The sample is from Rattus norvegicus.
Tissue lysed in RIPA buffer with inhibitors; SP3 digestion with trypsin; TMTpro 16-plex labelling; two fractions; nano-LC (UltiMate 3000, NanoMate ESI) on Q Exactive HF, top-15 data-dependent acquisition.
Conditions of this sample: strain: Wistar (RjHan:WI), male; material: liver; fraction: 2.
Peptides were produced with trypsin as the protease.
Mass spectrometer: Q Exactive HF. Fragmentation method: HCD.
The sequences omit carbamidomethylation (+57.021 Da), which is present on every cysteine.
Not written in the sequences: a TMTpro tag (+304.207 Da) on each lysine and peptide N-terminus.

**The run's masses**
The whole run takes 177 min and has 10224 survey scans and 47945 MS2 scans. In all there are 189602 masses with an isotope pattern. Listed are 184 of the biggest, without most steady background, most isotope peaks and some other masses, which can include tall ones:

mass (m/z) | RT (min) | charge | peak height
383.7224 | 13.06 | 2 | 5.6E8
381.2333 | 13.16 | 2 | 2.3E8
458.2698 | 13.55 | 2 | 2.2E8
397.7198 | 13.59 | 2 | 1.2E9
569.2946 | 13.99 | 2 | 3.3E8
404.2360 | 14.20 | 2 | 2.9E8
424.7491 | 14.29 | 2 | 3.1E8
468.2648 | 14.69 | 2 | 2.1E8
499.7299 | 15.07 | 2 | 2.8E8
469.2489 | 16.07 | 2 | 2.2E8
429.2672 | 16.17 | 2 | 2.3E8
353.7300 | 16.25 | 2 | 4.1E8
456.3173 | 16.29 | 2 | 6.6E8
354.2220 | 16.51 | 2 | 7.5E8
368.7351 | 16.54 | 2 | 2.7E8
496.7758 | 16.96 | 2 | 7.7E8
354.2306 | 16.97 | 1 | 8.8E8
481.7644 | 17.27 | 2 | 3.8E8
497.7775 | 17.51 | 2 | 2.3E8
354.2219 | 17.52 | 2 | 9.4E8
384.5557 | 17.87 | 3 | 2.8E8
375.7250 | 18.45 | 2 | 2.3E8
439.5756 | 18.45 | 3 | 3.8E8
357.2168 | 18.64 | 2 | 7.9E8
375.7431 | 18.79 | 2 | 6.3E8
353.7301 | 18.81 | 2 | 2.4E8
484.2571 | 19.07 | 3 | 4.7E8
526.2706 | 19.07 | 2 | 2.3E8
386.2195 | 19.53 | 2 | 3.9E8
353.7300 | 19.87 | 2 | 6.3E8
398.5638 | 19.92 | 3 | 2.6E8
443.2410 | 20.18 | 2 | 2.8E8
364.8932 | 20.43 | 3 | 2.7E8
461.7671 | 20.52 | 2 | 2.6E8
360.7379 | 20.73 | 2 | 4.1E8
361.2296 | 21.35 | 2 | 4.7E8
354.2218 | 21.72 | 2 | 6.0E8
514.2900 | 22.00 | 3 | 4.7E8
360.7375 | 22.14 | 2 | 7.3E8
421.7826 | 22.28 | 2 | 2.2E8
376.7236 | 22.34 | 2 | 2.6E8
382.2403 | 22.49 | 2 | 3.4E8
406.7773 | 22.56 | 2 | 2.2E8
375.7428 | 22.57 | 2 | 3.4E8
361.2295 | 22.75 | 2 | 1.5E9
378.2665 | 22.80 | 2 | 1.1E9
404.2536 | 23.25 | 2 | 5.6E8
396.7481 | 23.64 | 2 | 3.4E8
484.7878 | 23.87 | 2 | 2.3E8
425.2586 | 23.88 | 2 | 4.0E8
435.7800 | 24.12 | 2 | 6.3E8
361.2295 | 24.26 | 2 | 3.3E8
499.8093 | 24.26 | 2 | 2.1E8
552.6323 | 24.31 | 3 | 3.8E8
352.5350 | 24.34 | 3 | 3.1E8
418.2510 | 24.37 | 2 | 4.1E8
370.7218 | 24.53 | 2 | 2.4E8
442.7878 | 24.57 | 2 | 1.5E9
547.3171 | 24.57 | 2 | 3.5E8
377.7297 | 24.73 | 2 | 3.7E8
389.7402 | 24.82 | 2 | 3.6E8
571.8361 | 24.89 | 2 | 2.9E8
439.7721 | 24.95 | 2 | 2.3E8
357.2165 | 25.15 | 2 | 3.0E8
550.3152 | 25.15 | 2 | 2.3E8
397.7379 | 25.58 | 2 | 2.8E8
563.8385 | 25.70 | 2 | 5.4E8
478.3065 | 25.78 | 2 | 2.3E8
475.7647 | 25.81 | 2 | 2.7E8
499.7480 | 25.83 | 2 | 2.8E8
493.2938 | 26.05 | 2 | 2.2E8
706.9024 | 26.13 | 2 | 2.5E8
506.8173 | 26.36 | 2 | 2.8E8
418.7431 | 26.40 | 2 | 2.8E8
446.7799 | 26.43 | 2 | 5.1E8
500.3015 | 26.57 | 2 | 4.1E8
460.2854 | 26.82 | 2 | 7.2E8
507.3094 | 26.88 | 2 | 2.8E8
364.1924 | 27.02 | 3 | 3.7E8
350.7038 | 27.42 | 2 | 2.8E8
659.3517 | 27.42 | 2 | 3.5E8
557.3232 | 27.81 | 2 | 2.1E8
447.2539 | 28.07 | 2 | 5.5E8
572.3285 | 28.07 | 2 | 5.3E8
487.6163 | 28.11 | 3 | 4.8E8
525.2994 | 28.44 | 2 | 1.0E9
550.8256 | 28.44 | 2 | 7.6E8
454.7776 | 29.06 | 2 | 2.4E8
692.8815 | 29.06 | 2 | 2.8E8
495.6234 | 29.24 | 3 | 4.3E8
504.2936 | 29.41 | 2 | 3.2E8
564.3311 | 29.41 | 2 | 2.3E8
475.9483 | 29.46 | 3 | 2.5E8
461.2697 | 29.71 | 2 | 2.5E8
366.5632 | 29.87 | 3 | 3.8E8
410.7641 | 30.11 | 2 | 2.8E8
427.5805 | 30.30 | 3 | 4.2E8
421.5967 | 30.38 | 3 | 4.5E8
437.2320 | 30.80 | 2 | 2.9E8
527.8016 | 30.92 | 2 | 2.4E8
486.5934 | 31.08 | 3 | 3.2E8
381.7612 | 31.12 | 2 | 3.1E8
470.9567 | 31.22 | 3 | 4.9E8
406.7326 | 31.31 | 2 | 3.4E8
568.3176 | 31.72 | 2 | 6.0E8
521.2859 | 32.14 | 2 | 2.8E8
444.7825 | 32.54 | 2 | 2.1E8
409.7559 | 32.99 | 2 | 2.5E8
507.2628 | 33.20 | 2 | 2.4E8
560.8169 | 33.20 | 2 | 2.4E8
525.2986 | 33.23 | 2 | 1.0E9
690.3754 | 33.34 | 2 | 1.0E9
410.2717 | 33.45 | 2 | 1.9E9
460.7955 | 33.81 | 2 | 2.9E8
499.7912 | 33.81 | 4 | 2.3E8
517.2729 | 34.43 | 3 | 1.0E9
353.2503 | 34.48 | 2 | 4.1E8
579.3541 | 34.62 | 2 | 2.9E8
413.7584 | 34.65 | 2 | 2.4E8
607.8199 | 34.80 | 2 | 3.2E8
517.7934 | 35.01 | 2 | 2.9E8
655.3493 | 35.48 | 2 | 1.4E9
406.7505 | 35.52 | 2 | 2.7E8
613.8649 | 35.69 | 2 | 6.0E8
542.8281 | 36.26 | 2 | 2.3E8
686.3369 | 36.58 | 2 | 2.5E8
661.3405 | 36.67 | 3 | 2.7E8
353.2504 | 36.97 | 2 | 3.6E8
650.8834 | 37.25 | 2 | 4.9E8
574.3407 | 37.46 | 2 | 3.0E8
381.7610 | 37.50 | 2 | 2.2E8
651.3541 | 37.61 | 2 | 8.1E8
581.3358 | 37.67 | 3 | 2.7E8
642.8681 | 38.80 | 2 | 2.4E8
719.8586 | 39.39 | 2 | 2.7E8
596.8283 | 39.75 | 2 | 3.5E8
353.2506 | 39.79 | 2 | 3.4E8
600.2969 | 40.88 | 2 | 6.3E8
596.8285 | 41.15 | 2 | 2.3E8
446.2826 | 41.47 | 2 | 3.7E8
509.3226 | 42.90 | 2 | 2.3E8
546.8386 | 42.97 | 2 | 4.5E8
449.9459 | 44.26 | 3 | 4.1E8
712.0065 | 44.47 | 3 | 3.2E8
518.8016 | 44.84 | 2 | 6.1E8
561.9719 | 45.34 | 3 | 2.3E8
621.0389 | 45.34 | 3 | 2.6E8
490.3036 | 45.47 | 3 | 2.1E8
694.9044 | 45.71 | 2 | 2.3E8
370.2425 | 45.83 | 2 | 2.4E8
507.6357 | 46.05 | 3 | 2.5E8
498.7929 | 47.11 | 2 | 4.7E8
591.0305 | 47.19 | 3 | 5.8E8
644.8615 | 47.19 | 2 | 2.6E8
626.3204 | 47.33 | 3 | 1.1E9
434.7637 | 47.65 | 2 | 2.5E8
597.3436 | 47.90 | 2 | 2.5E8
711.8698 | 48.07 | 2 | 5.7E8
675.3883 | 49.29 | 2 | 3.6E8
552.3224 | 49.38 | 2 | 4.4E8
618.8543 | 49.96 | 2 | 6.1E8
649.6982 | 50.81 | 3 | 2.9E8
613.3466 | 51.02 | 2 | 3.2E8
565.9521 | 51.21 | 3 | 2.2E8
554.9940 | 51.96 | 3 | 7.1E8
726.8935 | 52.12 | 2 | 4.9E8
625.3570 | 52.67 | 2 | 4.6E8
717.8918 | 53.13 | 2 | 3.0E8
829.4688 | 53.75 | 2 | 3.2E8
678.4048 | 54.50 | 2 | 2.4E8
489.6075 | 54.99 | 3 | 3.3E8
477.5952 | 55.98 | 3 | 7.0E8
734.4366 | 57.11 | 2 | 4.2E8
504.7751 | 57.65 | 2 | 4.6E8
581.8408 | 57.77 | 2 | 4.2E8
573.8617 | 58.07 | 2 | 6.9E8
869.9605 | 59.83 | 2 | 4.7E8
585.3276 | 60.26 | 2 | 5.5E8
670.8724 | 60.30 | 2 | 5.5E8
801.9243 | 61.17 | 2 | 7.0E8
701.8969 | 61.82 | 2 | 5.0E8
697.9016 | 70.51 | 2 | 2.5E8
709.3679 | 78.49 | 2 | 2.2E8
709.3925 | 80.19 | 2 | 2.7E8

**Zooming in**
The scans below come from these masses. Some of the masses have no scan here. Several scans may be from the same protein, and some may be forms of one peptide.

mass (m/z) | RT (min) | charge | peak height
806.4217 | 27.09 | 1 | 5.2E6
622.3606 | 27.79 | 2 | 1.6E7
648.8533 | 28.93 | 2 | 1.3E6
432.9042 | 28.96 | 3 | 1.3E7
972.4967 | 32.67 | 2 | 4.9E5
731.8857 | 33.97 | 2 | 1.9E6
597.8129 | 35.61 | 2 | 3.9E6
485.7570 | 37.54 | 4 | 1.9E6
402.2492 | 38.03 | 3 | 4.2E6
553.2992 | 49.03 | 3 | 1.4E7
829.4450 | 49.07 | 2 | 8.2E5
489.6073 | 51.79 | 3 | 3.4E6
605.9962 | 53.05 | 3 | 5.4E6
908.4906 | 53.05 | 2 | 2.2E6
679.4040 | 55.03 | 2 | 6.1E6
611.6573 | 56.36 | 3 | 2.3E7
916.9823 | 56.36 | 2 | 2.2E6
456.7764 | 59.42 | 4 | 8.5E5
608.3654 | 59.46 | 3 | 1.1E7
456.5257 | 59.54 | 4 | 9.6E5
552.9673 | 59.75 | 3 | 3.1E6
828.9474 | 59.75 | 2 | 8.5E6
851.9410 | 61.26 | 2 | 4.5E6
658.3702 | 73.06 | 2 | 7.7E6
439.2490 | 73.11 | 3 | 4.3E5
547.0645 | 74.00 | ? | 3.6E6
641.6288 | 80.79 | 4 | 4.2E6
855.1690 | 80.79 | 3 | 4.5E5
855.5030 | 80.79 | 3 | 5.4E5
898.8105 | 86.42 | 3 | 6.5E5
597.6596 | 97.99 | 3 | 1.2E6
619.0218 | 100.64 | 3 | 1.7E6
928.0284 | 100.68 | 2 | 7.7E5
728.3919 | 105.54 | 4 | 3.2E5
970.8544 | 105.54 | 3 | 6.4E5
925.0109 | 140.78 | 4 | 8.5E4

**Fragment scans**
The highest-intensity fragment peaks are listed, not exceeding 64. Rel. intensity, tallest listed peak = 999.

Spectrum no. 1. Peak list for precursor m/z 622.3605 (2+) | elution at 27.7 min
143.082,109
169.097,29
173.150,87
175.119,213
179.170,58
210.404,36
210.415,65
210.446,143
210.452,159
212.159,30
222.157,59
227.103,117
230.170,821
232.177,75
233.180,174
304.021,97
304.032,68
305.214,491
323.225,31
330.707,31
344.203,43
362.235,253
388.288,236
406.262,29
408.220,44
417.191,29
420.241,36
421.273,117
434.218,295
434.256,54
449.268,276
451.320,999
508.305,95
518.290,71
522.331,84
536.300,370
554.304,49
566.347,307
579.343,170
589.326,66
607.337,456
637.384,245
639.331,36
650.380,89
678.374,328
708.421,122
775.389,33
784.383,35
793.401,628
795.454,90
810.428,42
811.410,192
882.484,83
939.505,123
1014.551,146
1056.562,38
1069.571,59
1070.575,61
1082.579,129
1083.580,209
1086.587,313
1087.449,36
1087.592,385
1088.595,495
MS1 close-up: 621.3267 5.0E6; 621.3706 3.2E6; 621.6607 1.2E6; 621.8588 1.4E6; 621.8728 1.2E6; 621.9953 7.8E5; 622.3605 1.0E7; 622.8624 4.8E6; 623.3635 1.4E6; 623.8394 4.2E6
What it could be:
1) GSSAADK (confidence 99%)
Protein: Peroxisomal multifunctional enzyme type 2 (Hsd17b4, P97852)
Labelled peaks: internal AA at 143.082, tag ion at 305.214, b1 at 362.235, a2 at 421.273, b2 at 449.268, y1 at 451.320, a3 at 508.305, b3-H2O at 518.290, b3 at 536.300, y2 at 566.347, a4 at 579.343, b4-H2O at 589.326, b4 at 607.337, y3 at 637.384, a5 at 650.380, b5 at 678.374, y4 at 708.421, b6-H2O at 775.389, b6 at 793.401, y5 at 795.454, y6 at 882.484

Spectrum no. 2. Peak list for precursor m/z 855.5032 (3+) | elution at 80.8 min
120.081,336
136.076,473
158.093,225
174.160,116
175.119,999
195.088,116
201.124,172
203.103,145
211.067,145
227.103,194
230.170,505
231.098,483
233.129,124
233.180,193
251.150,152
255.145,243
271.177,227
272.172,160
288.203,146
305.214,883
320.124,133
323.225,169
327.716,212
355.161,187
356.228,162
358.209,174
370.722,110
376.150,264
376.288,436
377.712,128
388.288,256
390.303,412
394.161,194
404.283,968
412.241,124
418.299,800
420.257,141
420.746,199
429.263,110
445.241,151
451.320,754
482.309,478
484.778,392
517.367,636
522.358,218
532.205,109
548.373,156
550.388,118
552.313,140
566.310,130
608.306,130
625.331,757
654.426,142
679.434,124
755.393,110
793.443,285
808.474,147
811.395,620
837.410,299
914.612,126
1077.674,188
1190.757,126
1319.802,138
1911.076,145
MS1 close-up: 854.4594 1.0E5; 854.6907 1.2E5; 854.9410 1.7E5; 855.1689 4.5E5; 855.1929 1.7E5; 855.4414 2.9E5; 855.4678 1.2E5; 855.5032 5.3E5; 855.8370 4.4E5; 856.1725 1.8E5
What it could be:
1) VLHGEQYLELYKPLPR at M+1 (confidence 99%)
Protein: Peroxisomal multifunctional enzyme type 2 (Hsd17b4, P97852)
Labelled peaks: Y immonium at 136.076, y1-NH3 at 158.093, y1 at 175.119, y2-NH3 at 255.145, y2 at 272.172, tag ion at 305.214, b3²⁺ at 327.716, b4²⁺ at 356.228, a1 at 376.288, b1 at 404.283, b5²⁺ at 420.746, y4 at 482.309, b6²⁺ at 484.778, b2 at 517.367, b7²⁺ at 566.310, b3 at 654.426, y5 at 914.612, y6 at 1077.674, y7 at 1190.757, y8 at 1319.802

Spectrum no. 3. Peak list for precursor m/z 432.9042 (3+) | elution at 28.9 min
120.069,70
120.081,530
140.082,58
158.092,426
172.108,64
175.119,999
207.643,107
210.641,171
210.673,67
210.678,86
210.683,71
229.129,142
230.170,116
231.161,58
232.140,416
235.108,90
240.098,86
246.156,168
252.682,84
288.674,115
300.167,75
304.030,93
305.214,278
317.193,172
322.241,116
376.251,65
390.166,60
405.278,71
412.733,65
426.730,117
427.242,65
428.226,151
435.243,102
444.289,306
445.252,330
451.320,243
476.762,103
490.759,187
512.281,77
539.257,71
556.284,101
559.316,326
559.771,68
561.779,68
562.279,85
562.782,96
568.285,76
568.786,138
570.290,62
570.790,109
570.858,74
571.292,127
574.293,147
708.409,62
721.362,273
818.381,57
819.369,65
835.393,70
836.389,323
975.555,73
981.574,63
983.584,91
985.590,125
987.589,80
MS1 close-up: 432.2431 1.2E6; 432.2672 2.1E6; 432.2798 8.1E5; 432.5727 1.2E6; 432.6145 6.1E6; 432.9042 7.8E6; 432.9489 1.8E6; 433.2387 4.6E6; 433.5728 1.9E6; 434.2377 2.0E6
What it could be:
1) RDFEQAAR (confidence 99%)
Protein: Tetratricopeptide repeat protein 36 (Ttc36, Q66H45)
Labelled peaks: F immonium at 120.081, y1-NH3 at 158.092, y1 at 175.119, y2-NH3 at 229.129, b1²⁺ at 231.161, y2 at 246.156, b2²⁺ at 288.674, y3-NH3 at 300.167, tag ion at 305.214, y3 at 317.193, b4²⁺ at 426.730, y4-H2O at 427.242, y4-NH3 at 428.226, y4 at 445.252, b5²⁺ at 490.759, y5-H2O at 556.284, b2-NH3 at 559.316, y5 at 574.293, y6 at 721.362, y7-H2O at 818.381, y7-NH3 at 819.369, y7 at 836.389

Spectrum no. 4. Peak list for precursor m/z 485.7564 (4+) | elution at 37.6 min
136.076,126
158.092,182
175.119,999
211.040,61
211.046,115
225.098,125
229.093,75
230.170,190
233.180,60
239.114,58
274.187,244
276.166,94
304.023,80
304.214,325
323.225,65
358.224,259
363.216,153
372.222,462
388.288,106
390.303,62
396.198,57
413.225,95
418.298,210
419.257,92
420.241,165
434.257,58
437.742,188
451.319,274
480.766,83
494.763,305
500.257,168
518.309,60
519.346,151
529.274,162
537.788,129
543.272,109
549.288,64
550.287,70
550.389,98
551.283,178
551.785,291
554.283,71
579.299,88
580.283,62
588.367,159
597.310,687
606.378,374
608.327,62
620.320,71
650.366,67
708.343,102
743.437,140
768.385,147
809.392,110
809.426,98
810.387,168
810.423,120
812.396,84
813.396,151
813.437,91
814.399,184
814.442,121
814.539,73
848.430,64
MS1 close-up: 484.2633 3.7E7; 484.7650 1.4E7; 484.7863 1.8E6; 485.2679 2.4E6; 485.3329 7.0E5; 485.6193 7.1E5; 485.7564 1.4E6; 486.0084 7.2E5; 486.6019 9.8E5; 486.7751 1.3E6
What it could be:
1) LTSHMNNLQPSHTR (confidence 99%)
Protein: NADH-ubiquinone oxidoreductase chain 4 (Mt-nd4, P05508)
Labelled peaks: y1-NH3 at 158.092, y1 at 175.119, internal SH at 225.098, internal NN at 229.093, internal HT at 239.114, y2 at 276.166, b4-H2O²⁺ at 363.216, b4²⁺ at 372.222, a1 at 390.303, y3-NH3 at 396.198, y3 at 413.225, b1 at 418.298, b5²⁺ at 437.742, b6²⁺ at 494.763, y4 at 500.257, b2 at 519.346, b7-NH3²⁺ at 543.272, b7²⁺ at 551.785, y5-H2O at 579.299, y5-NH3 at 580.283, b3-H2O at 588.367, y5 at 597.310, b3 at 606.378, b8²⁺ at 608.327, y6-NH3 at 708.343, b4 at 743.437

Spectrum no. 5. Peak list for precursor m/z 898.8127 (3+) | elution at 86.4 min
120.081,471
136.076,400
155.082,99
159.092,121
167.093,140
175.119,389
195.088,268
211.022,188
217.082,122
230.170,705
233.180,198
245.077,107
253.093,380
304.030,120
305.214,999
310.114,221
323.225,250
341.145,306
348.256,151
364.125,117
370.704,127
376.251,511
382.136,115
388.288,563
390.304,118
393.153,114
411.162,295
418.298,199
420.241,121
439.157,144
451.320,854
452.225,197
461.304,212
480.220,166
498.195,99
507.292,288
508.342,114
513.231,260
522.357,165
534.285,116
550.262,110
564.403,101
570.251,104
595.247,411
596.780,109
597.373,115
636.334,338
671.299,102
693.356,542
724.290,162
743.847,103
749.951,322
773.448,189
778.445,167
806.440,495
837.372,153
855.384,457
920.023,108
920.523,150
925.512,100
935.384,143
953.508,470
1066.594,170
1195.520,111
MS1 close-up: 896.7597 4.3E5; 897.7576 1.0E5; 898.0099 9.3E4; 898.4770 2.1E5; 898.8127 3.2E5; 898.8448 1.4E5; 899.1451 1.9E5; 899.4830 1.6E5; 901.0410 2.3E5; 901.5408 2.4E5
What it could be:
1) AMEGIFIKPGADPSTGHDEL at M+1 (confidence 99%)
Protein: Stromal cell-derived factor 2-like 1 (Sdf2l1, D4A9Y0)
Labelled peaks: F immonium at 120.081, tag ion at 305.214, internal GHD at 310.114, internal PGAD at 341.145, a1 at 348.256, internal HDE-H2O at 364.125, b1 at 376.251, internal HDE at 382.136, internal TGHD at 411.162, internal GHDE at 439.157, internal PSTGH at 480.220, b2 at 507.292, y4 at 513.231, y5 at 570.251, internal PSTGHD at 595.247, b3 at 636.334, y6 at 671.299, b4 at 693.356, b8²⁺ at 749.951, a5 at 778.445, b5 at 806.440, y8-H2O at 837.372, y8 at 855.384, b12²⁺ at 920.023, b12²⁺+i at 920.523, a6 at 925.512, b6 at 953.508, b7 at 1066.594, y12 at 1195.520

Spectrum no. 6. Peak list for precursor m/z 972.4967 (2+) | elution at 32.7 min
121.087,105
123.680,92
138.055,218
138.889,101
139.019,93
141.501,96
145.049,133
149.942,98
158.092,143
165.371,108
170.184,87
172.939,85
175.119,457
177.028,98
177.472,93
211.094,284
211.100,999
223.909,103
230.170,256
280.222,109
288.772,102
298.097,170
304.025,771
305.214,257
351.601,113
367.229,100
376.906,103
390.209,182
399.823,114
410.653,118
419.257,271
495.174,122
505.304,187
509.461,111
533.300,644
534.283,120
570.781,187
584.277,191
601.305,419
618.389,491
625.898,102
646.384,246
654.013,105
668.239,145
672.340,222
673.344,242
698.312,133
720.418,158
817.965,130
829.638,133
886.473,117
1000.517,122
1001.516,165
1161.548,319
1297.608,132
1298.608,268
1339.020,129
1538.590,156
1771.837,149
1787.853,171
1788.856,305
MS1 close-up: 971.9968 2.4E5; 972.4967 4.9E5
What it could be:
1) NNIHCNTIAPNAGSR at M+1 (confidence 99%)
Protein: Peroxisomal multifunctional enzyme type 2 (Hsd17b4, P97852)
Labelled peaks: y1-NH3 at 158.092, y1 at 175.119, tag ion at 305.214, y4 at 390.209, b1 at 419.257, a2 at 505.304, b2 at 533.300, b7-H2O²⁺ at 570.781, y6-NH3 at 584.277, y6 at 601.305, a3 at 618.389, b3 at 646.384, y7 at 672.340, y7+i at 673.344, y9 at 886.473, y10 at 1000.517, y10+i at 1001.516, y12 at 1297.608, y12+i at 1298.608

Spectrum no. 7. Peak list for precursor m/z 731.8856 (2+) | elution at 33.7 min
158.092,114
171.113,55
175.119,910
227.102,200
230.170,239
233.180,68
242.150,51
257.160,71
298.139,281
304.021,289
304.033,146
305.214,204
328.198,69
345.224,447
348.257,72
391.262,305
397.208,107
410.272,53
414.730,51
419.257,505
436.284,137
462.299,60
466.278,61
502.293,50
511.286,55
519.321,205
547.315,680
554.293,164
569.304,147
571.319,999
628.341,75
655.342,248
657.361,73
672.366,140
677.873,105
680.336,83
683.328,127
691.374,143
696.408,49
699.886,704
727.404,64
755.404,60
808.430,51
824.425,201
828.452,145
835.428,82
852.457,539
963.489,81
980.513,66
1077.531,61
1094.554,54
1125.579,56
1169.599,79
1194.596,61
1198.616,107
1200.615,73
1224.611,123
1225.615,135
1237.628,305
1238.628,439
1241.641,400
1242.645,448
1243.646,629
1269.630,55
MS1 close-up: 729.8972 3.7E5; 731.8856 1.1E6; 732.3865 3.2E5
What it could be:
1) NQPM[+15.9949]TPEAVR (confidence 99%)
Protein: Peroxisomal multifunctional enzyme type 2 (Hsd17b4, P97852)
Labelled peaks: y1-NH3 at 158.092, y1 at 175.119, y2-NH3 at 257.160, internal PEA at 298.139, tag ion at 305.214, y3-NH3 at 328.198, y3 at 345.224, a1 at 391.262, internal PEAV at 397.208, b1 at 419.257, a2 at 519.321, b2 at 547.315, y5-NH3 at 554.293, y5 at 571.319, y6-NH3 at 655.342, y6 at 672.366, prec-CH4SO²⁺ at 699.886, b4-CH4SO at 727.404, y7-CH4SO at 755.404, b5-CH4SO at 828.452, y8-CH4SO at 852.457, y9-CH4SO at 980.513, b8-CH4SO at 1125.579

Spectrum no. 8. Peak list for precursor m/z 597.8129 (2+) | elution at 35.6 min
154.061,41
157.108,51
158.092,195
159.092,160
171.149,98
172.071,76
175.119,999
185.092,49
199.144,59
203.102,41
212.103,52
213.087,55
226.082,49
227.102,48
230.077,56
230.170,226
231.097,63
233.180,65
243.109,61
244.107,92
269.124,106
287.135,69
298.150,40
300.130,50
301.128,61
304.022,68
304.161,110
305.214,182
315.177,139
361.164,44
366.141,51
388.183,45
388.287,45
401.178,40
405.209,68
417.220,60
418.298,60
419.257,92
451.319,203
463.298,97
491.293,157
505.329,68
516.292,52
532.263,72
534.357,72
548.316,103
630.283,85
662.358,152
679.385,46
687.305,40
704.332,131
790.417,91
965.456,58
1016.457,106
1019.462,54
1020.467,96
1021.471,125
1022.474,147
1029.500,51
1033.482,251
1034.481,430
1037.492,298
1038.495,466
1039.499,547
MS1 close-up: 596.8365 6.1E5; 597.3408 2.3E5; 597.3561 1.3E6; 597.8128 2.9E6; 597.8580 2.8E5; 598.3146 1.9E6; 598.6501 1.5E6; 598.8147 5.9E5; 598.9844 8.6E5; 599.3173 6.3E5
What it could be:
1) WGNQTER (confidence 99%)
Protein: NADH-ubiquinone oxidoreductase chain 4 (Mt-nd4, P05508)
Labelled peaks: y1-H2O at 157.108, y1-NH3 at 158.092, W immonium at 159.092, y1 at 175.119, y2-NH3 at 287.135, internal GNQ at 300.130, y2 at 304.161, tag ion at 305.214, y3-NH3 at 388.183, internal GNQT at 401.178, y3 at 405.209, a1 at 463.298, b1 at 491.293, b2 at 548.316, y5-NH3 at 630.283, b3 at 662.358, y6-NH3 at 687.305, y6 at 704.332, b4 at 790.417

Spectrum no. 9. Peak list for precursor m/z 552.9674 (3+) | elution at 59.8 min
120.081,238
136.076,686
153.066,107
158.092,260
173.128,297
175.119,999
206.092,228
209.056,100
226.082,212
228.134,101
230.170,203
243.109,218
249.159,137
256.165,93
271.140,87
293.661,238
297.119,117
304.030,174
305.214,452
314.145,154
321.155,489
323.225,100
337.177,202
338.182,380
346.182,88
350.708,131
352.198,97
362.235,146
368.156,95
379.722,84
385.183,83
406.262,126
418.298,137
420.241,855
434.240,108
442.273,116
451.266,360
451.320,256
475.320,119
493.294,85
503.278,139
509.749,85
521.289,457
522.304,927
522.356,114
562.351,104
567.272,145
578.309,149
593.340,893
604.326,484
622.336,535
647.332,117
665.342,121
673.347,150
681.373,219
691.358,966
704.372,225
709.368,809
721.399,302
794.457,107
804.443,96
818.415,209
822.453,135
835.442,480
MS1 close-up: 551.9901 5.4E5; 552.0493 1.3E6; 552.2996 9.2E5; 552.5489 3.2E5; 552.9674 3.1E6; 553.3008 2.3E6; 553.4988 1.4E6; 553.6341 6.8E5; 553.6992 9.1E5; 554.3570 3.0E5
What it could be:
1) DTTSLNQAALYR (confidence 99%)
Protein: Peroxisomal multifunctional enzyme type 2 (Hsd17b4, P97852)
Labelled peaks: Y immonium at 136.076, y1-NH3 at 158.092, y1 at 175.119, internal LN at 228.134, internal NQ at 243.109, internal AAL at 256.165, internal QAA at 271.140, tag ion at 305.214, internal NQA at 314.145, y2-NH3 at 321.155, y2 at 338.182, internal NQAA at 385.183, b1 at 420.241, y3-NH3 at 434.240, y3 at 451.266, a2 at 493.294, b2-H2O at 503.278, b2 at 521.289, y4 at 522.304, y5 at 593.340, b3-H2O at 604.326, b3 at 622.336, a4 at 681.373, b4-H2O at 691.358, y6-NH3 at 704.372, b4 at 709.368, y6 at 721.399, a5 at 794.457, b5-H2O at 804.443, y7-NH3 at 818.415, b5 at 822.453, y7 at 835.442

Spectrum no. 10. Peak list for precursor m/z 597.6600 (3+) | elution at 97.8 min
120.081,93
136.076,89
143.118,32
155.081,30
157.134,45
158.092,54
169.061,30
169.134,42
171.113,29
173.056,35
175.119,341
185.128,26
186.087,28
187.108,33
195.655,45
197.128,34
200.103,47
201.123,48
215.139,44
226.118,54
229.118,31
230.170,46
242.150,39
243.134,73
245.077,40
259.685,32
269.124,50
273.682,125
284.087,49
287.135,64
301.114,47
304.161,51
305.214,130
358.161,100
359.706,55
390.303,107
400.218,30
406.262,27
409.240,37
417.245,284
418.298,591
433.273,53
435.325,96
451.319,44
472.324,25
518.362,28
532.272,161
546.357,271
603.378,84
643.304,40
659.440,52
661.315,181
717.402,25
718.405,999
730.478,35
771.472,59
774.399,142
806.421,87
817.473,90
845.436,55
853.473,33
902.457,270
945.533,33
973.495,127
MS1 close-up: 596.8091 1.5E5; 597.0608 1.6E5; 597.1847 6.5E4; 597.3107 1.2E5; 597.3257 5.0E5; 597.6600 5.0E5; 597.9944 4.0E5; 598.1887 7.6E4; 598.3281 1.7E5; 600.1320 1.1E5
What it could be:
1) LQGDVAGALEDLER at M+1 (confidence 99%)
Protein: Tetratricopeptide repeat protein 36 (Ttc36, Q66H45)
Labelled peaks: internal VA-CO at 143.118, internal AL-CO at 157.134, y1-NH3 at 158.092, internal VA at 171.113, internal GD at 173.056, y1 at 175.119, internal AL at 185.128, internal QG at 186.087, internal AGA at 200.103, internal DL-CO at 201.123, internal LE-CO at 215.139, internal DL at 229.118, internal GAL at 242.150, internal LE at 243.134, internal ED at 245.077, y2-NH3 at 287.135, internal QGD at 301.114, y2 at 304.161, tag ion at 305.214, internal LED at 358.161, a1 at 390.303, y3-NH3 at 400.218, y3 at 417.245, b1 at 418.298, a2 at 518.362, y4 at 532.272, b2 at 546.357, b3 at 603.378, y5-H2O at 643.304, y5 at 661.315, b4 at 718.405, y6 at 774.399, b5 at 817.473, y7 at 845.436, y8 at 902.457, b7 at 945.533, y9 at 973.495

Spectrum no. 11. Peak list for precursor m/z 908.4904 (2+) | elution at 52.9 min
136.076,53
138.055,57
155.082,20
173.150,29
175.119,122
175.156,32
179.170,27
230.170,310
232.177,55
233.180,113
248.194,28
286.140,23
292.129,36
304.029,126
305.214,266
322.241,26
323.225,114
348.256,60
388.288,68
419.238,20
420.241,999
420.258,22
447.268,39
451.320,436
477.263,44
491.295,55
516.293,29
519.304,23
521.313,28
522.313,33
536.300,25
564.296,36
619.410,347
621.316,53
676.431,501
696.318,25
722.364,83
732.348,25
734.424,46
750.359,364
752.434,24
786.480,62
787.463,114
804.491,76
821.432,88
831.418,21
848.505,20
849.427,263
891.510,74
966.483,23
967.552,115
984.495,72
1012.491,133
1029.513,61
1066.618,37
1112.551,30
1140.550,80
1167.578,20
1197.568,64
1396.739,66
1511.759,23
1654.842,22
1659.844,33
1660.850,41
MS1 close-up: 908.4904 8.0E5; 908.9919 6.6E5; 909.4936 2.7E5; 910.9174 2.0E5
What it could be:
1) N[+0.9840]GSGEVYQGPAK (confidence 99%)
Protein: Peroxisomal multifunctional enzyme type 2 (Hsd17b4, P97852)
Labelled peaks: Y immonium at 136.076, internal GP at 155.082, internal GEV at 286.140, internal YQ at 292.129, tag ion at 305.214, b1 at 420.241, y1 at 451.320, b2 at 477.263, a3 at 536.300, b3 at 564.296, y3 at 619.410, b4 at 621.316, y4 at 676.431, a5 at 722.364, b5-H2O at 732.348, b5 at 750.359, y5-NH3 at 787.463, y5 at 804.491, a6 at 821.432, b6-H2O at 831.418, b6 at 849.427, y6 at 967.552, a7 at 984.495, b7 at 1012.491, y7 at 1066.618, a8 at 1112.551, b8 at 1140.550, b9 at 1197.568, y11 at 1396.739

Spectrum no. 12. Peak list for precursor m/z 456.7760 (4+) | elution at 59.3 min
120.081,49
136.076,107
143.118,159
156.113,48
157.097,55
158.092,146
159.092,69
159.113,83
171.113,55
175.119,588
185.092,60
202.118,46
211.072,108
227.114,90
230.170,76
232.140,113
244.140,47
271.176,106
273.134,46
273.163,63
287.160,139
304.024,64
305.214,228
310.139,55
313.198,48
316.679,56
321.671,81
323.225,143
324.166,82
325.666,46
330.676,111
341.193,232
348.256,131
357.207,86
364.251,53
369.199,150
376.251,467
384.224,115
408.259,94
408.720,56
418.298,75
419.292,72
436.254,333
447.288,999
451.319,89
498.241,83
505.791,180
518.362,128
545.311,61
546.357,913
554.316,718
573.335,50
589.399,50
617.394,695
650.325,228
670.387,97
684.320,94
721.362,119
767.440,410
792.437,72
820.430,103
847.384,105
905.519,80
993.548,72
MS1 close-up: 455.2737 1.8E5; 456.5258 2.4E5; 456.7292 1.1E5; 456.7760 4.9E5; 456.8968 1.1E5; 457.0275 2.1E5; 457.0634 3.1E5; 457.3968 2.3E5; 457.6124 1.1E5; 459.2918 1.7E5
What it could be:
1) AAVAVPSRPPDAVLR at M+1 (confidence 99%)
Protein: Peroxisomal multifunctional enzyme type 2 (Hsd17b4, P97852)
Labelled peaks: internal AV-CO at 143.118, internal PS-CO at 157.097, y1-NH3 at 158.092, internal AV at 171.113, y1 at 175.119, internal PS at 185.092, internal SR at 244.140, y2-NH3 at 271.176, tag ion at 305.214, internal PPD at 310.139, internal PSR at 341.193, a1 at 348.256, b1 at 376.251, y7²⁺ at 384.224, a2 at 419.292, b2 at 447.288, y9²⁺ at 505.791, a3 at 518.362, y10-H2O²⁺ at 545.311, b3 at 546.357, y10²⁺ at 554.316, y5 at 573.335, a4 at 589.399, b4 at 617.394, internal PSRPPD at 650.325, y6 at 670.387, y7 at 767.440, y9-NH3 at 993.548

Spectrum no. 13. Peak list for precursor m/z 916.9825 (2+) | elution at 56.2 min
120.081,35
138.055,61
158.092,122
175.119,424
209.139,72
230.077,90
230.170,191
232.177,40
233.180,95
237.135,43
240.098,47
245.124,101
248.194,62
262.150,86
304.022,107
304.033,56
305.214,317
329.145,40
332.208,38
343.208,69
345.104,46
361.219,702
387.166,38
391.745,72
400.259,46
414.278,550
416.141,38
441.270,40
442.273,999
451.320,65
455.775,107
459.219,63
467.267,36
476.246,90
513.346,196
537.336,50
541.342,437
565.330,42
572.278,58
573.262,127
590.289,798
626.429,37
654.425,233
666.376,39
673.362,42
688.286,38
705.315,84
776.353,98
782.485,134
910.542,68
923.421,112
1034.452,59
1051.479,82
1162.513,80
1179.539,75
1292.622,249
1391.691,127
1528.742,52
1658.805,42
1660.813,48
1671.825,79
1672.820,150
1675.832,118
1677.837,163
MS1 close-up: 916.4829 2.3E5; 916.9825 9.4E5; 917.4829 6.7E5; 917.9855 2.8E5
What it could be:
1) HVLQQFADNDVSR (confidence 99%)
Protein: Peroxisomal multifunctional enzyme type 2 (Hsd17b4, P97852)
Labelled peaks: F immonium at 120.081, y1-NH3 at 158.092, y1 at 175.119, internal DN at 230.077, y2-NH3 at 245.124, y2 at 262.150, tag ion at 305.214, internal NDV at 329.145, y3-H2O at 343.208, internal DND at 345.104, y3 at 361.219, a1 at 414.278, internal ADND at 416.141, b1 at 442.273, y4-NH3 at 459.219, y4 at 476.246, a2 at 513.346, b2 at 541.342, y5-H2O at 572.278, y5-NH3 at 573.262, y5 at 590.289, a3 at 626.429, b3 at 654.425, y6-NH3 at 688.286, y6 at 705.315, y7 at 776.353, b4 at 782.485, b5 at 910.542, y8 at 923.421, y9-NH3 at 1034.452, y9 at 1051.479, y10-NH3 at 1162.513, y10 at 1179.539, y11 at 1292.622, y12 at 1391.691

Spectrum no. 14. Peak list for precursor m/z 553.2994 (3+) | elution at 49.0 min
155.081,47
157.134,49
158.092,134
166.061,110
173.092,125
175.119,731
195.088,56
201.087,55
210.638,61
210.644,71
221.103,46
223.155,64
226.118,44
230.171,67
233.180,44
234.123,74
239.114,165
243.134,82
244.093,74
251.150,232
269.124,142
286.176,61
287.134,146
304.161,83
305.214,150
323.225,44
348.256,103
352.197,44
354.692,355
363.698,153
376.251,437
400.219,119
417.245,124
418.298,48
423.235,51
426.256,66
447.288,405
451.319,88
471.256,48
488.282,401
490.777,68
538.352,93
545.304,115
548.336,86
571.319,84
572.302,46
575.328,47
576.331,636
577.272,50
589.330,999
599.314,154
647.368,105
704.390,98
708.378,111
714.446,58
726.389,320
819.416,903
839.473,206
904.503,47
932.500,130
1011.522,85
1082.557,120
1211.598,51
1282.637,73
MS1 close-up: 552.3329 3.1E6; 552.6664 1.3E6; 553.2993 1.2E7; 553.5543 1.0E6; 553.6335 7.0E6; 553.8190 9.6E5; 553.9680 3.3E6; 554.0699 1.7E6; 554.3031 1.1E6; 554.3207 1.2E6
What it could be:
1) AAEAGDLHTALER (confidence 99%)
Protein: Tetratricopeptide repeat protein 36 (Ttc36, Q66H45)
Labelled peaks: internal TA-H2O at 155.081, y1-NH3 at 158.092, internal TA at 173.092, y1 at 175.119, internal AE at 201.087, internal HT-H2O at 221.103, internal LH-CO at 223.155, internal HT at 239.114, internal LE at 243.134, internal AGD at 244.093, internal LH at 251.150, internal TAL at 286.176, y2-NH3 at 287.134, y2 at 304.161, tag ion at 305.214, a1 at 348.256, internal LHT at 352.197, y6-H2O²⁺ at 354.692, y6²⁺ at 363.698, b1 at 376.251, y3-NH3 at 400.219, y3 at 417.245, internal LHTA at 423.235, b2 at 447.288, y4-NH3 at 471.256, y4 at 488.282, a3 at 548.336, y5-H2O at 571.319, y5-NH3 at 572.302, b3 at 576.331, y5 at 589.330, b4 at 647.368, b5 at 704.390, y6-H2O at 708.378, y6 at 726.389, b6 at 819.416, y7 at 839.473, a7 at 904.503, b7 at 932.500, y9 at 1011.522, y10 at 1082.557, y11 at 1211.598, y12 at 1282.637

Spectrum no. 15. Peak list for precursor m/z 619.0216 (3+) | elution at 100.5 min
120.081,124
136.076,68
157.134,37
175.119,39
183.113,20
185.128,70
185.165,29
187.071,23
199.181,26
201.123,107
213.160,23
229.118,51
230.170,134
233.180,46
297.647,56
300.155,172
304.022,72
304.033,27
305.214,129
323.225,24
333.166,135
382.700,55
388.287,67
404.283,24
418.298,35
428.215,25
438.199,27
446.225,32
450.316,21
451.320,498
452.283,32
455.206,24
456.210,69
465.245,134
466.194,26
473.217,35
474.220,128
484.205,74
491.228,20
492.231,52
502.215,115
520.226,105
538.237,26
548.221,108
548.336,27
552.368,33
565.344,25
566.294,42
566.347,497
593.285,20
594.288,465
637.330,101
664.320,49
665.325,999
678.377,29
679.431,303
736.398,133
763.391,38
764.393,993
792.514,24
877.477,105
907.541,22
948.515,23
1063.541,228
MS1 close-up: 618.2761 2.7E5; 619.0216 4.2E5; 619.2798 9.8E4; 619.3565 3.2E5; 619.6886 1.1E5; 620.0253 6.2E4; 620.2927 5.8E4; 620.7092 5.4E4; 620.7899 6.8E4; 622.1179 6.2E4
What it could be:
1) CEAVIADILDK (confidence 99%)
Protein: Peroxisomal multifunctional enzyme type 2 (Hsd17b4, P97852)
Labelled peaks: internal IA-CO at 157.134, internal IA at 185.128, internal VI-CO at 185.165, internal AD at 187.071, internal DI-CO at 201.123, internal VI at 213.160, internal DI at 229.118, internal EAV at 300.155, tag ion at 305.214, y1 at 451.320, b1 at 465.245, y2-H2O at 548.336, a2 at 566.294, y2 at 566.347, b2 at 594.288, a3 at 637.330, b3 at 665.325, y3 at 679.431, a4 at 736.398, b4 at 764.393, y4 at 792.514, b5 at 877.477, y5 at 907.541, b6 at 948.515, b7 at 1063.541

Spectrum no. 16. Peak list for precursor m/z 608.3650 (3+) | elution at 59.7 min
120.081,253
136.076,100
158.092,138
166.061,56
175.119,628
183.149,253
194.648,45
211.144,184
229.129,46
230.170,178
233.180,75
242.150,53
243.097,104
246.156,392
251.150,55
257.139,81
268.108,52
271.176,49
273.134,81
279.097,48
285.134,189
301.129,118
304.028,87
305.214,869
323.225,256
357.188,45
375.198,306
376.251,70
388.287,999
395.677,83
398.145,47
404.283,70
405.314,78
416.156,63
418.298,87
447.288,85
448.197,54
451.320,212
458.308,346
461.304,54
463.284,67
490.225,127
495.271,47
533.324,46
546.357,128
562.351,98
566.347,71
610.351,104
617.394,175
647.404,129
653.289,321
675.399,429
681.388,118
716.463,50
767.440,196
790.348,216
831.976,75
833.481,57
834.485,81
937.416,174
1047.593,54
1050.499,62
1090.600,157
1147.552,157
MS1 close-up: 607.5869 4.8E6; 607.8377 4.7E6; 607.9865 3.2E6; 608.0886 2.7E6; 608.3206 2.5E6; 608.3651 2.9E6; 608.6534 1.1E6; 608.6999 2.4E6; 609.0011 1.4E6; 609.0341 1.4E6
What it could be:
1) AAVAVPSRPPDAVLR (confidence 99%)
Protein: Peroxisomal multifunctional enzyme type 2 (Hsd17b4, P97852)
Labelled peaks: y1-NH3 at 158.092, y1 at 175.119, y2-NH3 at 271.176, tag ion at 305.214, b1 at 376.251, b2 at 447.288, y4 at 458.308, b3 at 546.357, b4 at 617.394, b5 at 716.463, y7 at 767.440, y10-NH3 at 1090.600

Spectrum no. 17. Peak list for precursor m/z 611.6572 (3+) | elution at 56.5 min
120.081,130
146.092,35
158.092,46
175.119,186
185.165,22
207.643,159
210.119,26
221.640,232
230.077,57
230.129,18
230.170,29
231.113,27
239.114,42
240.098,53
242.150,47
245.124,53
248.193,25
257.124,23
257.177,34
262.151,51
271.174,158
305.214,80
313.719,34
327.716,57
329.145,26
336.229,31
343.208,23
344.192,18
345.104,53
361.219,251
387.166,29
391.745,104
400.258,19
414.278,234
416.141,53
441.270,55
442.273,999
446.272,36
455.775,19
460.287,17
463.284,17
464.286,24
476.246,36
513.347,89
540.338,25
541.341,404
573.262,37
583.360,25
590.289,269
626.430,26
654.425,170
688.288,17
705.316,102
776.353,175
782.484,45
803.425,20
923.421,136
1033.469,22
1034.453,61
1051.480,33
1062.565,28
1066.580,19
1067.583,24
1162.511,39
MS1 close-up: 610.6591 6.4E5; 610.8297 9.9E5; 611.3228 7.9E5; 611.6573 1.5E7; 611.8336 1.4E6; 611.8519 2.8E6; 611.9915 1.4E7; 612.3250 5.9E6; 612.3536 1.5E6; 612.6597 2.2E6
The same neutral mass as scan 13, in a different charge state and at about the same time. Shared peaks include that scan's y2, y3, y4, y5, y6, y7, y8 and y9.
What it could be:
1) HVLQQFADNDVSR (confidence 99%)
Protein: Peroxisomal multifunctional enzyme type 2 (Hsd17b4, P97852)
Labelled peaks: F immonium at 120.081, y1-NH3 at 158.092, y1 at 175.119, b1²⁺ at 221.640, internal DN at 230.077, internal LQ at 242.150, y2-NH3 at 245.124, internal QQ at 257.124, y2 at 262.151, b2²⁺ at 271.174, tag ion at 305.214, b3²⁺ at 327.716, internal NDV at 329.145, y3-H2O at 343.208, y3-NH3 at 344.192, internal DND at 345.104, y3 at 361.219, b4²⁺ at 391.745, a1 at 414.278, internal ADND at 416.141, b1 at 442.273, b5²⁺ at 455.775, y4 at 476.246, a2 at 513.347, b2 at 541.341, y5-NH3 at 573.262, y5 at 590.289, a3 at 626.430, b3 at 654.425, y6-NH3 at 688.288, y6 at 705.316, y7 at 776.353, b4 at 782.484, y8 at 923.421, y9-H2O at 1033.469, y9-NH3 at 1034.453, y9 at 1051.480, y10-NH3 at 1162.511

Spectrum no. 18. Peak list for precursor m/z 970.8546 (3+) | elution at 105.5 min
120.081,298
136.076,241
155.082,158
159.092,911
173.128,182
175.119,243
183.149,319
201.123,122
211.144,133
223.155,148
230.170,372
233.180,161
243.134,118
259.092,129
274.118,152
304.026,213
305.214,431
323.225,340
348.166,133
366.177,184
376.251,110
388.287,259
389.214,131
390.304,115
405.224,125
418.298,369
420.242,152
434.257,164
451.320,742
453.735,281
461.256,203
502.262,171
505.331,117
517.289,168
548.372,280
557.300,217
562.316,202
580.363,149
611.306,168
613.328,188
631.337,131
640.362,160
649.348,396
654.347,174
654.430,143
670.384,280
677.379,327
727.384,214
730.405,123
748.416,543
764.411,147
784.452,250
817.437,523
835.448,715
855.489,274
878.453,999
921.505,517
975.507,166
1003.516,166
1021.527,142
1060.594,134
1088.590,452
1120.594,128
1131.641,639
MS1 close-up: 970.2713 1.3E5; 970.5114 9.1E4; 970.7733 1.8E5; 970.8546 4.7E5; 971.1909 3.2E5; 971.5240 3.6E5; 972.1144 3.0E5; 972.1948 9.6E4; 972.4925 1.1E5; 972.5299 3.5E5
What it could be:
1) LSGDSNPLHIDPSFASIAGFEK (confidence 99%)
Protein: Peroxisomal multifunctional enzyme type 2 (Hsd17b4, P97852)
Labelled peaks: F immonium at 120.081, tag ion at 305.214, internal HID at 366.177, a1 at 390.304, b1 at 418.298, y1 at 451.320, b2 at 505.331, y2 at 580.363, b9²⁺ at 613.328, b4 at 677.379, b11²⁺ at 727.384, b5 at 764.411, y4 at 784.452, y5 at 855.489, b6 at 878.453, b7 at 975.507, a8 at 1060.594, b8 at 1088.590

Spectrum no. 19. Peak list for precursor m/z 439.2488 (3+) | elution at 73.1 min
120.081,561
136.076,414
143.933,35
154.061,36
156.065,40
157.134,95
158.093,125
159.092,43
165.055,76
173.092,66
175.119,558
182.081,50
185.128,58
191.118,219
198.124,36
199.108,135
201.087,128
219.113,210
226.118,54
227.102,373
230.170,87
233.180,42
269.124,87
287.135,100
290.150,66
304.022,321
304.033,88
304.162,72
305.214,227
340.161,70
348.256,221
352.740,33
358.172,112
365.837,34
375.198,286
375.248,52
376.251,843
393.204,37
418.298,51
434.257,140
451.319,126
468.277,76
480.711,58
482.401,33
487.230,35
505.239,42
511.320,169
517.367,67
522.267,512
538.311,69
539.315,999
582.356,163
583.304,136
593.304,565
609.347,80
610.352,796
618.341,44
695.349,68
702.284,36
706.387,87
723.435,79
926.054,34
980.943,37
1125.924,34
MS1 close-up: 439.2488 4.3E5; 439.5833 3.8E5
What it could be:
1) AYALAFAER (confidence 99%)
Protein: Peroxisomal multifunctional enzyme type 2 (Hsd17b4, P97852)
Labelled peaks: F immonium at 120.081, Y immonium at 136.076, internal AL-CO at 157.134, y1-NH3 at 158.093, internal AE-CO at 173.092, y1 at 175.119, internal AL at 185.128, internal AF-CO at 191.118, internal AE at 201.087, internal AF at 219.113, y2-NH3 at 287.135, internal AFA at 290.150, y2 at 304.162, tag ion at 305.214, a1 at 348.256, y3-NH3 at 358.172, y3 at 375.198, b1 at 376.251, y4-NH3 at 505.239, a2 at 511.320, y4 at 522.267, b2 at 539.315, a3 at 582.356, y5 at 593.304, b3 at 610.352, y6 at 706.387, b4 at 723.435

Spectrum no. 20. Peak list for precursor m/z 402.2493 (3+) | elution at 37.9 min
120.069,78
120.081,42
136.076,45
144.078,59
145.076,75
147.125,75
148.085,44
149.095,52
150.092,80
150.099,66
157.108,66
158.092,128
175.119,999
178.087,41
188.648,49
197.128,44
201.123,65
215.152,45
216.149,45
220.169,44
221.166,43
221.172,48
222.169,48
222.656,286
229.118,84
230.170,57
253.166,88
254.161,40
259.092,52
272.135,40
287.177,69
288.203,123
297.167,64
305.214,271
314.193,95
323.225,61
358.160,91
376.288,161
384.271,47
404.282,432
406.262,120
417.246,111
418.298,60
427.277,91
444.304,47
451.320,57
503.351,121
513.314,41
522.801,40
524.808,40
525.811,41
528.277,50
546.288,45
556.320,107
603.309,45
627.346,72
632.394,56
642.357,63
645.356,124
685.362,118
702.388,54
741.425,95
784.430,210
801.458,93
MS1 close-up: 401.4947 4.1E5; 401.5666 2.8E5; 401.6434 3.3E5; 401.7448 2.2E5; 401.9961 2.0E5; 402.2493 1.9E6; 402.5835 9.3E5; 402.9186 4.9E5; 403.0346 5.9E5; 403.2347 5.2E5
What it could be:
1) VVEEIRR (confidence 99%)
Protein: Peroxisomal multifunctional enzyme type 2 (Hsd17b4, P97852)
Labelled peaks: y1-H2O at 157.108, y1-NH3 at 158.092, y1 at 175.119, internal VE-CO at 201.123, y3²⁺ at 222.656, internal VE at 229.118, internal EE at 259.092, y4²⁺ at 287.177, tag ion at 305.214, y2-NH3 at 314.193, internal VEE at 358.160, a1 at 376.288, b1 at 404.282, y3-NH3 at 427.277, y3 at 444.304, b2 at 503.351, internal EEIR at 528.277, y4-NH3 at 556.320, b3 at 632.394, y5-NH3 at 685.362, y5 at 702.388, y6-NH3 at 784.430, y6 at 801.458

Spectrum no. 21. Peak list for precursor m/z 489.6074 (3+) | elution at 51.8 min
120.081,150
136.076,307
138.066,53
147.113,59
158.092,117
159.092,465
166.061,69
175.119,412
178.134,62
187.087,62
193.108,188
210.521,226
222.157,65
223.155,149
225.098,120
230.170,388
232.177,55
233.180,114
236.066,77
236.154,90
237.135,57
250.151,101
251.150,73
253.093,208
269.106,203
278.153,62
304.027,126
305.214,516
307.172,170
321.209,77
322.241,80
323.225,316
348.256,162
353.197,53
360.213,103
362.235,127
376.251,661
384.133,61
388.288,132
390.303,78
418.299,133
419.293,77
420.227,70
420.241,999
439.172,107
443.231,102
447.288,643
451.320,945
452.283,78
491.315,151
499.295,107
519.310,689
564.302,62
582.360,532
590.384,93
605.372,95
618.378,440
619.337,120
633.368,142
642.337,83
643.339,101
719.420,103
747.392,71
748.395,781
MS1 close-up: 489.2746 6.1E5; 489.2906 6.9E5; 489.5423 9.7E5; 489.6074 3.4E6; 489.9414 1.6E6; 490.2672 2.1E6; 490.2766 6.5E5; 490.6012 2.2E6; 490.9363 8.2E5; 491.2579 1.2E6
What it could be:
1) AAWDHMK (confidence 99%)
Protein: Peroxisomal multifunctional enzyme type 2 (Hsd17b4, P97852)
Labelled peaks: W immonium at 159.092, tag ion at 305.214, a1 at 348.256, y3²⁺ at 360.213, b1 at 376.251, internal DHM at 384.133, a2 at 419.293, internal WDH at 439.172, b5²⁺ at 443.231, b2 at 447.288, y1 at 451.320, y2 at 582.360, a3 at 605.372, b3 at 633.368, y3 at 719.420, b4 at 748.395

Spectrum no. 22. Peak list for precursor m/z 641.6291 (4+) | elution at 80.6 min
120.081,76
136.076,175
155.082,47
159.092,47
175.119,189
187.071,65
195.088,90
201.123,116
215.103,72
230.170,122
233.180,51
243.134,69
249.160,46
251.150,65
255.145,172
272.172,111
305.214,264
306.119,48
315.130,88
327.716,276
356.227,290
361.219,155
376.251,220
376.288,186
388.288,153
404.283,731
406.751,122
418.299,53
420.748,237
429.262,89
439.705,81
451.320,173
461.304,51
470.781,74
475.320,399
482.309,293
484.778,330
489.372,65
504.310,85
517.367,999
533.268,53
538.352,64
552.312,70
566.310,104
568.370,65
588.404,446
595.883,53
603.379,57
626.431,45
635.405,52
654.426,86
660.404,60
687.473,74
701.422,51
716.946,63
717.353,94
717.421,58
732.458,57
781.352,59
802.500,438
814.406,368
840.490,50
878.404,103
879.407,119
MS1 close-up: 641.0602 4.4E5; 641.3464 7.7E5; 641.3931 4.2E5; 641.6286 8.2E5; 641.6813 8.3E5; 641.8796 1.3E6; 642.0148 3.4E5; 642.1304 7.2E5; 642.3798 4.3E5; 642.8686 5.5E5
What it could be:
1) VLHGEQYLELYKPLPR (confidence 99%)
Protein: Peroxisomal multifunctional enzyme type 2 (Hsd17b4, P97852)
Labelled peaks: Y immonium at 136.076, y1 at 175.119, internal GE at 187.071, internal HG at 195.088, internal LE at 243.134, internal LH at 251.150, y2-NH3 at 255.145, y2 at 272.172, tag ion at 305.214, internal GEQ at 315.130, b3²⁺ at 327.716, b4²⁺ at 356.227, a1 at 376.288, b1 at 404.283, b5²⁺ at 420.748, y4 at 482.309, b6²⁺ at 484.778, a2 at 489.372, b2 at 517.367, b7²⁺ at 566.310, y7²⁺ at 595.883, a3 at 626.431, b3 at 654.426, y8²⁺ at 660.404, y9²⁺ at 716.946, b5 at 840.490

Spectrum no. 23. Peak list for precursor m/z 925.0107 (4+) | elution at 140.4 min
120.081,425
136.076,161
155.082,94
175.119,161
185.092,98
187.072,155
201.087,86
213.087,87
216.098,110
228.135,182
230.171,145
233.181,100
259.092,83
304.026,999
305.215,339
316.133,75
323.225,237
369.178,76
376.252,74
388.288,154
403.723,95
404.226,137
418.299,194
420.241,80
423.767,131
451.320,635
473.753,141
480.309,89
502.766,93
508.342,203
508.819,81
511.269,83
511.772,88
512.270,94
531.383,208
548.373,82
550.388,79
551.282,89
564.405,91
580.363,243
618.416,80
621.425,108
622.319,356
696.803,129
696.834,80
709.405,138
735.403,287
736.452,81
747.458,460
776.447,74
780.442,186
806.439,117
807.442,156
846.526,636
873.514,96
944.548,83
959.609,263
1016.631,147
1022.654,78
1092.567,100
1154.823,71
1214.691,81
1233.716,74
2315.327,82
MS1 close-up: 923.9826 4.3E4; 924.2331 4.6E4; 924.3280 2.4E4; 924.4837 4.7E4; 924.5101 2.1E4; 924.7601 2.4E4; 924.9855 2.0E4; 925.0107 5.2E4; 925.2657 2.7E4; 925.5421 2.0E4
What it could be: unidentified

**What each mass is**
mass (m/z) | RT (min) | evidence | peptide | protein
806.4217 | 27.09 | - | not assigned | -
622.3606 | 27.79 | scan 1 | GSSAADK | Hsd17b4
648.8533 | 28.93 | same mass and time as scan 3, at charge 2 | RDFEQAAR | Ttc36
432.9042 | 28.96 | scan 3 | RDFEQAAR | Ttc36
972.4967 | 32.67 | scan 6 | NNIHCNTIAPNAGSR at M+1 | Hsd17b4
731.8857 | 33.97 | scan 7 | NQPM[+15.9949]TPEAVR | Hsd17b4
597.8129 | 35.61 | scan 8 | WGNQTER | Mt-nd4
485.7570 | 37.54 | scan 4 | LTSHMNNLQPSHTR | Mt-nd4
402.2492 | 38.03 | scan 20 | VVEEIRR | Hsd17b4
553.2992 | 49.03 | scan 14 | AAEAGDLHTALER | Ttc36
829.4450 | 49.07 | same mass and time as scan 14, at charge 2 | AAEAGDLHTALER | Ttc36
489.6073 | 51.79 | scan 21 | AAWDHMK | Hsd17b4
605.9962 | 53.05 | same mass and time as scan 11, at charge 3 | N[+0.9840]GSGEVYQGPAK | Hsd17b4
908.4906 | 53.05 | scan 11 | N[+0.9840]GSGEVYQGPAK | Hsd17b4
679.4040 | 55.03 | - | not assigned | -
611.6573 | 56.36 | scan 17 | HVLQQFADNDVSR | Hsd17b4
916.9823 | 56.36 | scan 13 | HVLQQFADNDVSR | Hsd17b4
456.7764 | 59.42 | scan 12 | AAVAVPSRPPDAVLR at M+1 | Hsd17b4
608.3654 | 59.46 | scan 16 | AAVAVPSRPPDAVLR | Hsd17b4
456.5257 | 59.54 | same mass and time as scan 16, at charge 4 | AAVAVPSRPPDAVLR | Hsd17b4
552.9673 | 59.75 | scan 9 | DTTSLNQAALYR | Hsd17b4
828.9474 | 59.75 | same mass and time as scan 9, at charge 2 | DTTSLNQAALYR | Hsd17b4
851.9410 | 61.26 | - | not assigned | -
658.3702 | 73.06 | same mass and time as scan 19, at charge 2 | AYALAFAER | Hsd17b4
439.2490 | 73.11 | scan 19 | AYALAFAER | Hsd17b4
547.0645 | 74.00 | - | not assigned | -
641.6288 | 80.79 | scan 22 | VLHGEQYLELYKPLPR | Hsd17b4
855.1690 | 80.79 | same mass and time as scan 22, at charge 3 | VLHGEQYLELYKPLPR | Hsd17b4
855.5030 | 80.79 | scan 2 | VLHGEQYLELYKPLPR at M+1 | Hsd17b4
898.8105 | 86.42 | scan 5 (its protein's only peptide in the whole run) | AMEGIFIKPGADPSTGHDEL at M+1 | Sdf2l1 (rests on one peptide)
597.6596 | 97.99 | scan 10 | LQGDVAGALEDLER at M+1 | Ttc36
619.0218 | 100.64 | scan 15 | CEAVIADILDK | Hsd17b4
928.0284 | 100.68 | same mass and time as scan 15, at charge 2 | CEAVIADILDK | Hsd17b4
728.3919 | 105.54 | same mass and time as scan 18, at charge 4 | LSGDSNPLHIDPSFASIAGFEK | Hsd17b4
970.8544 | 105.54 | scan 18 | LSGDSNPLHIDPSFASIAGFEK | Hsd17b4
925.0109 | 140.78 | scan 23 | not assigned | -

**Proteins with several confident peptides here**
- Scans 1, 2, 6, 7, 9, 11, 12, 13, 15, 16, 17, 18, 19, 20, 21 and 22: 13 peptides of Peroxisomal multifunctional enzyme type 2 (Hsd17b4, P97852). These scans cover residues 24-32, 51-64, 133-139, 185-199, 261-270, 403-418, 424-434, 479-527, 542-554 and 669-680 of its 735 residues.
- Scans 3, 10 and 14: 3 peptides of Tetratricopeptide repeat protein 36 (Ttc36, Q66H45). These scans cover residues 58-70, 94-107 and 141-148 of its 186 residues.
- Scans 4 and 8: 2 peptides of NADH-ubiquinone oxidoreductase chain 4 (Mt-nd4, P05508). These scans cover residues 136-142 and 419-432 of its 459 residues.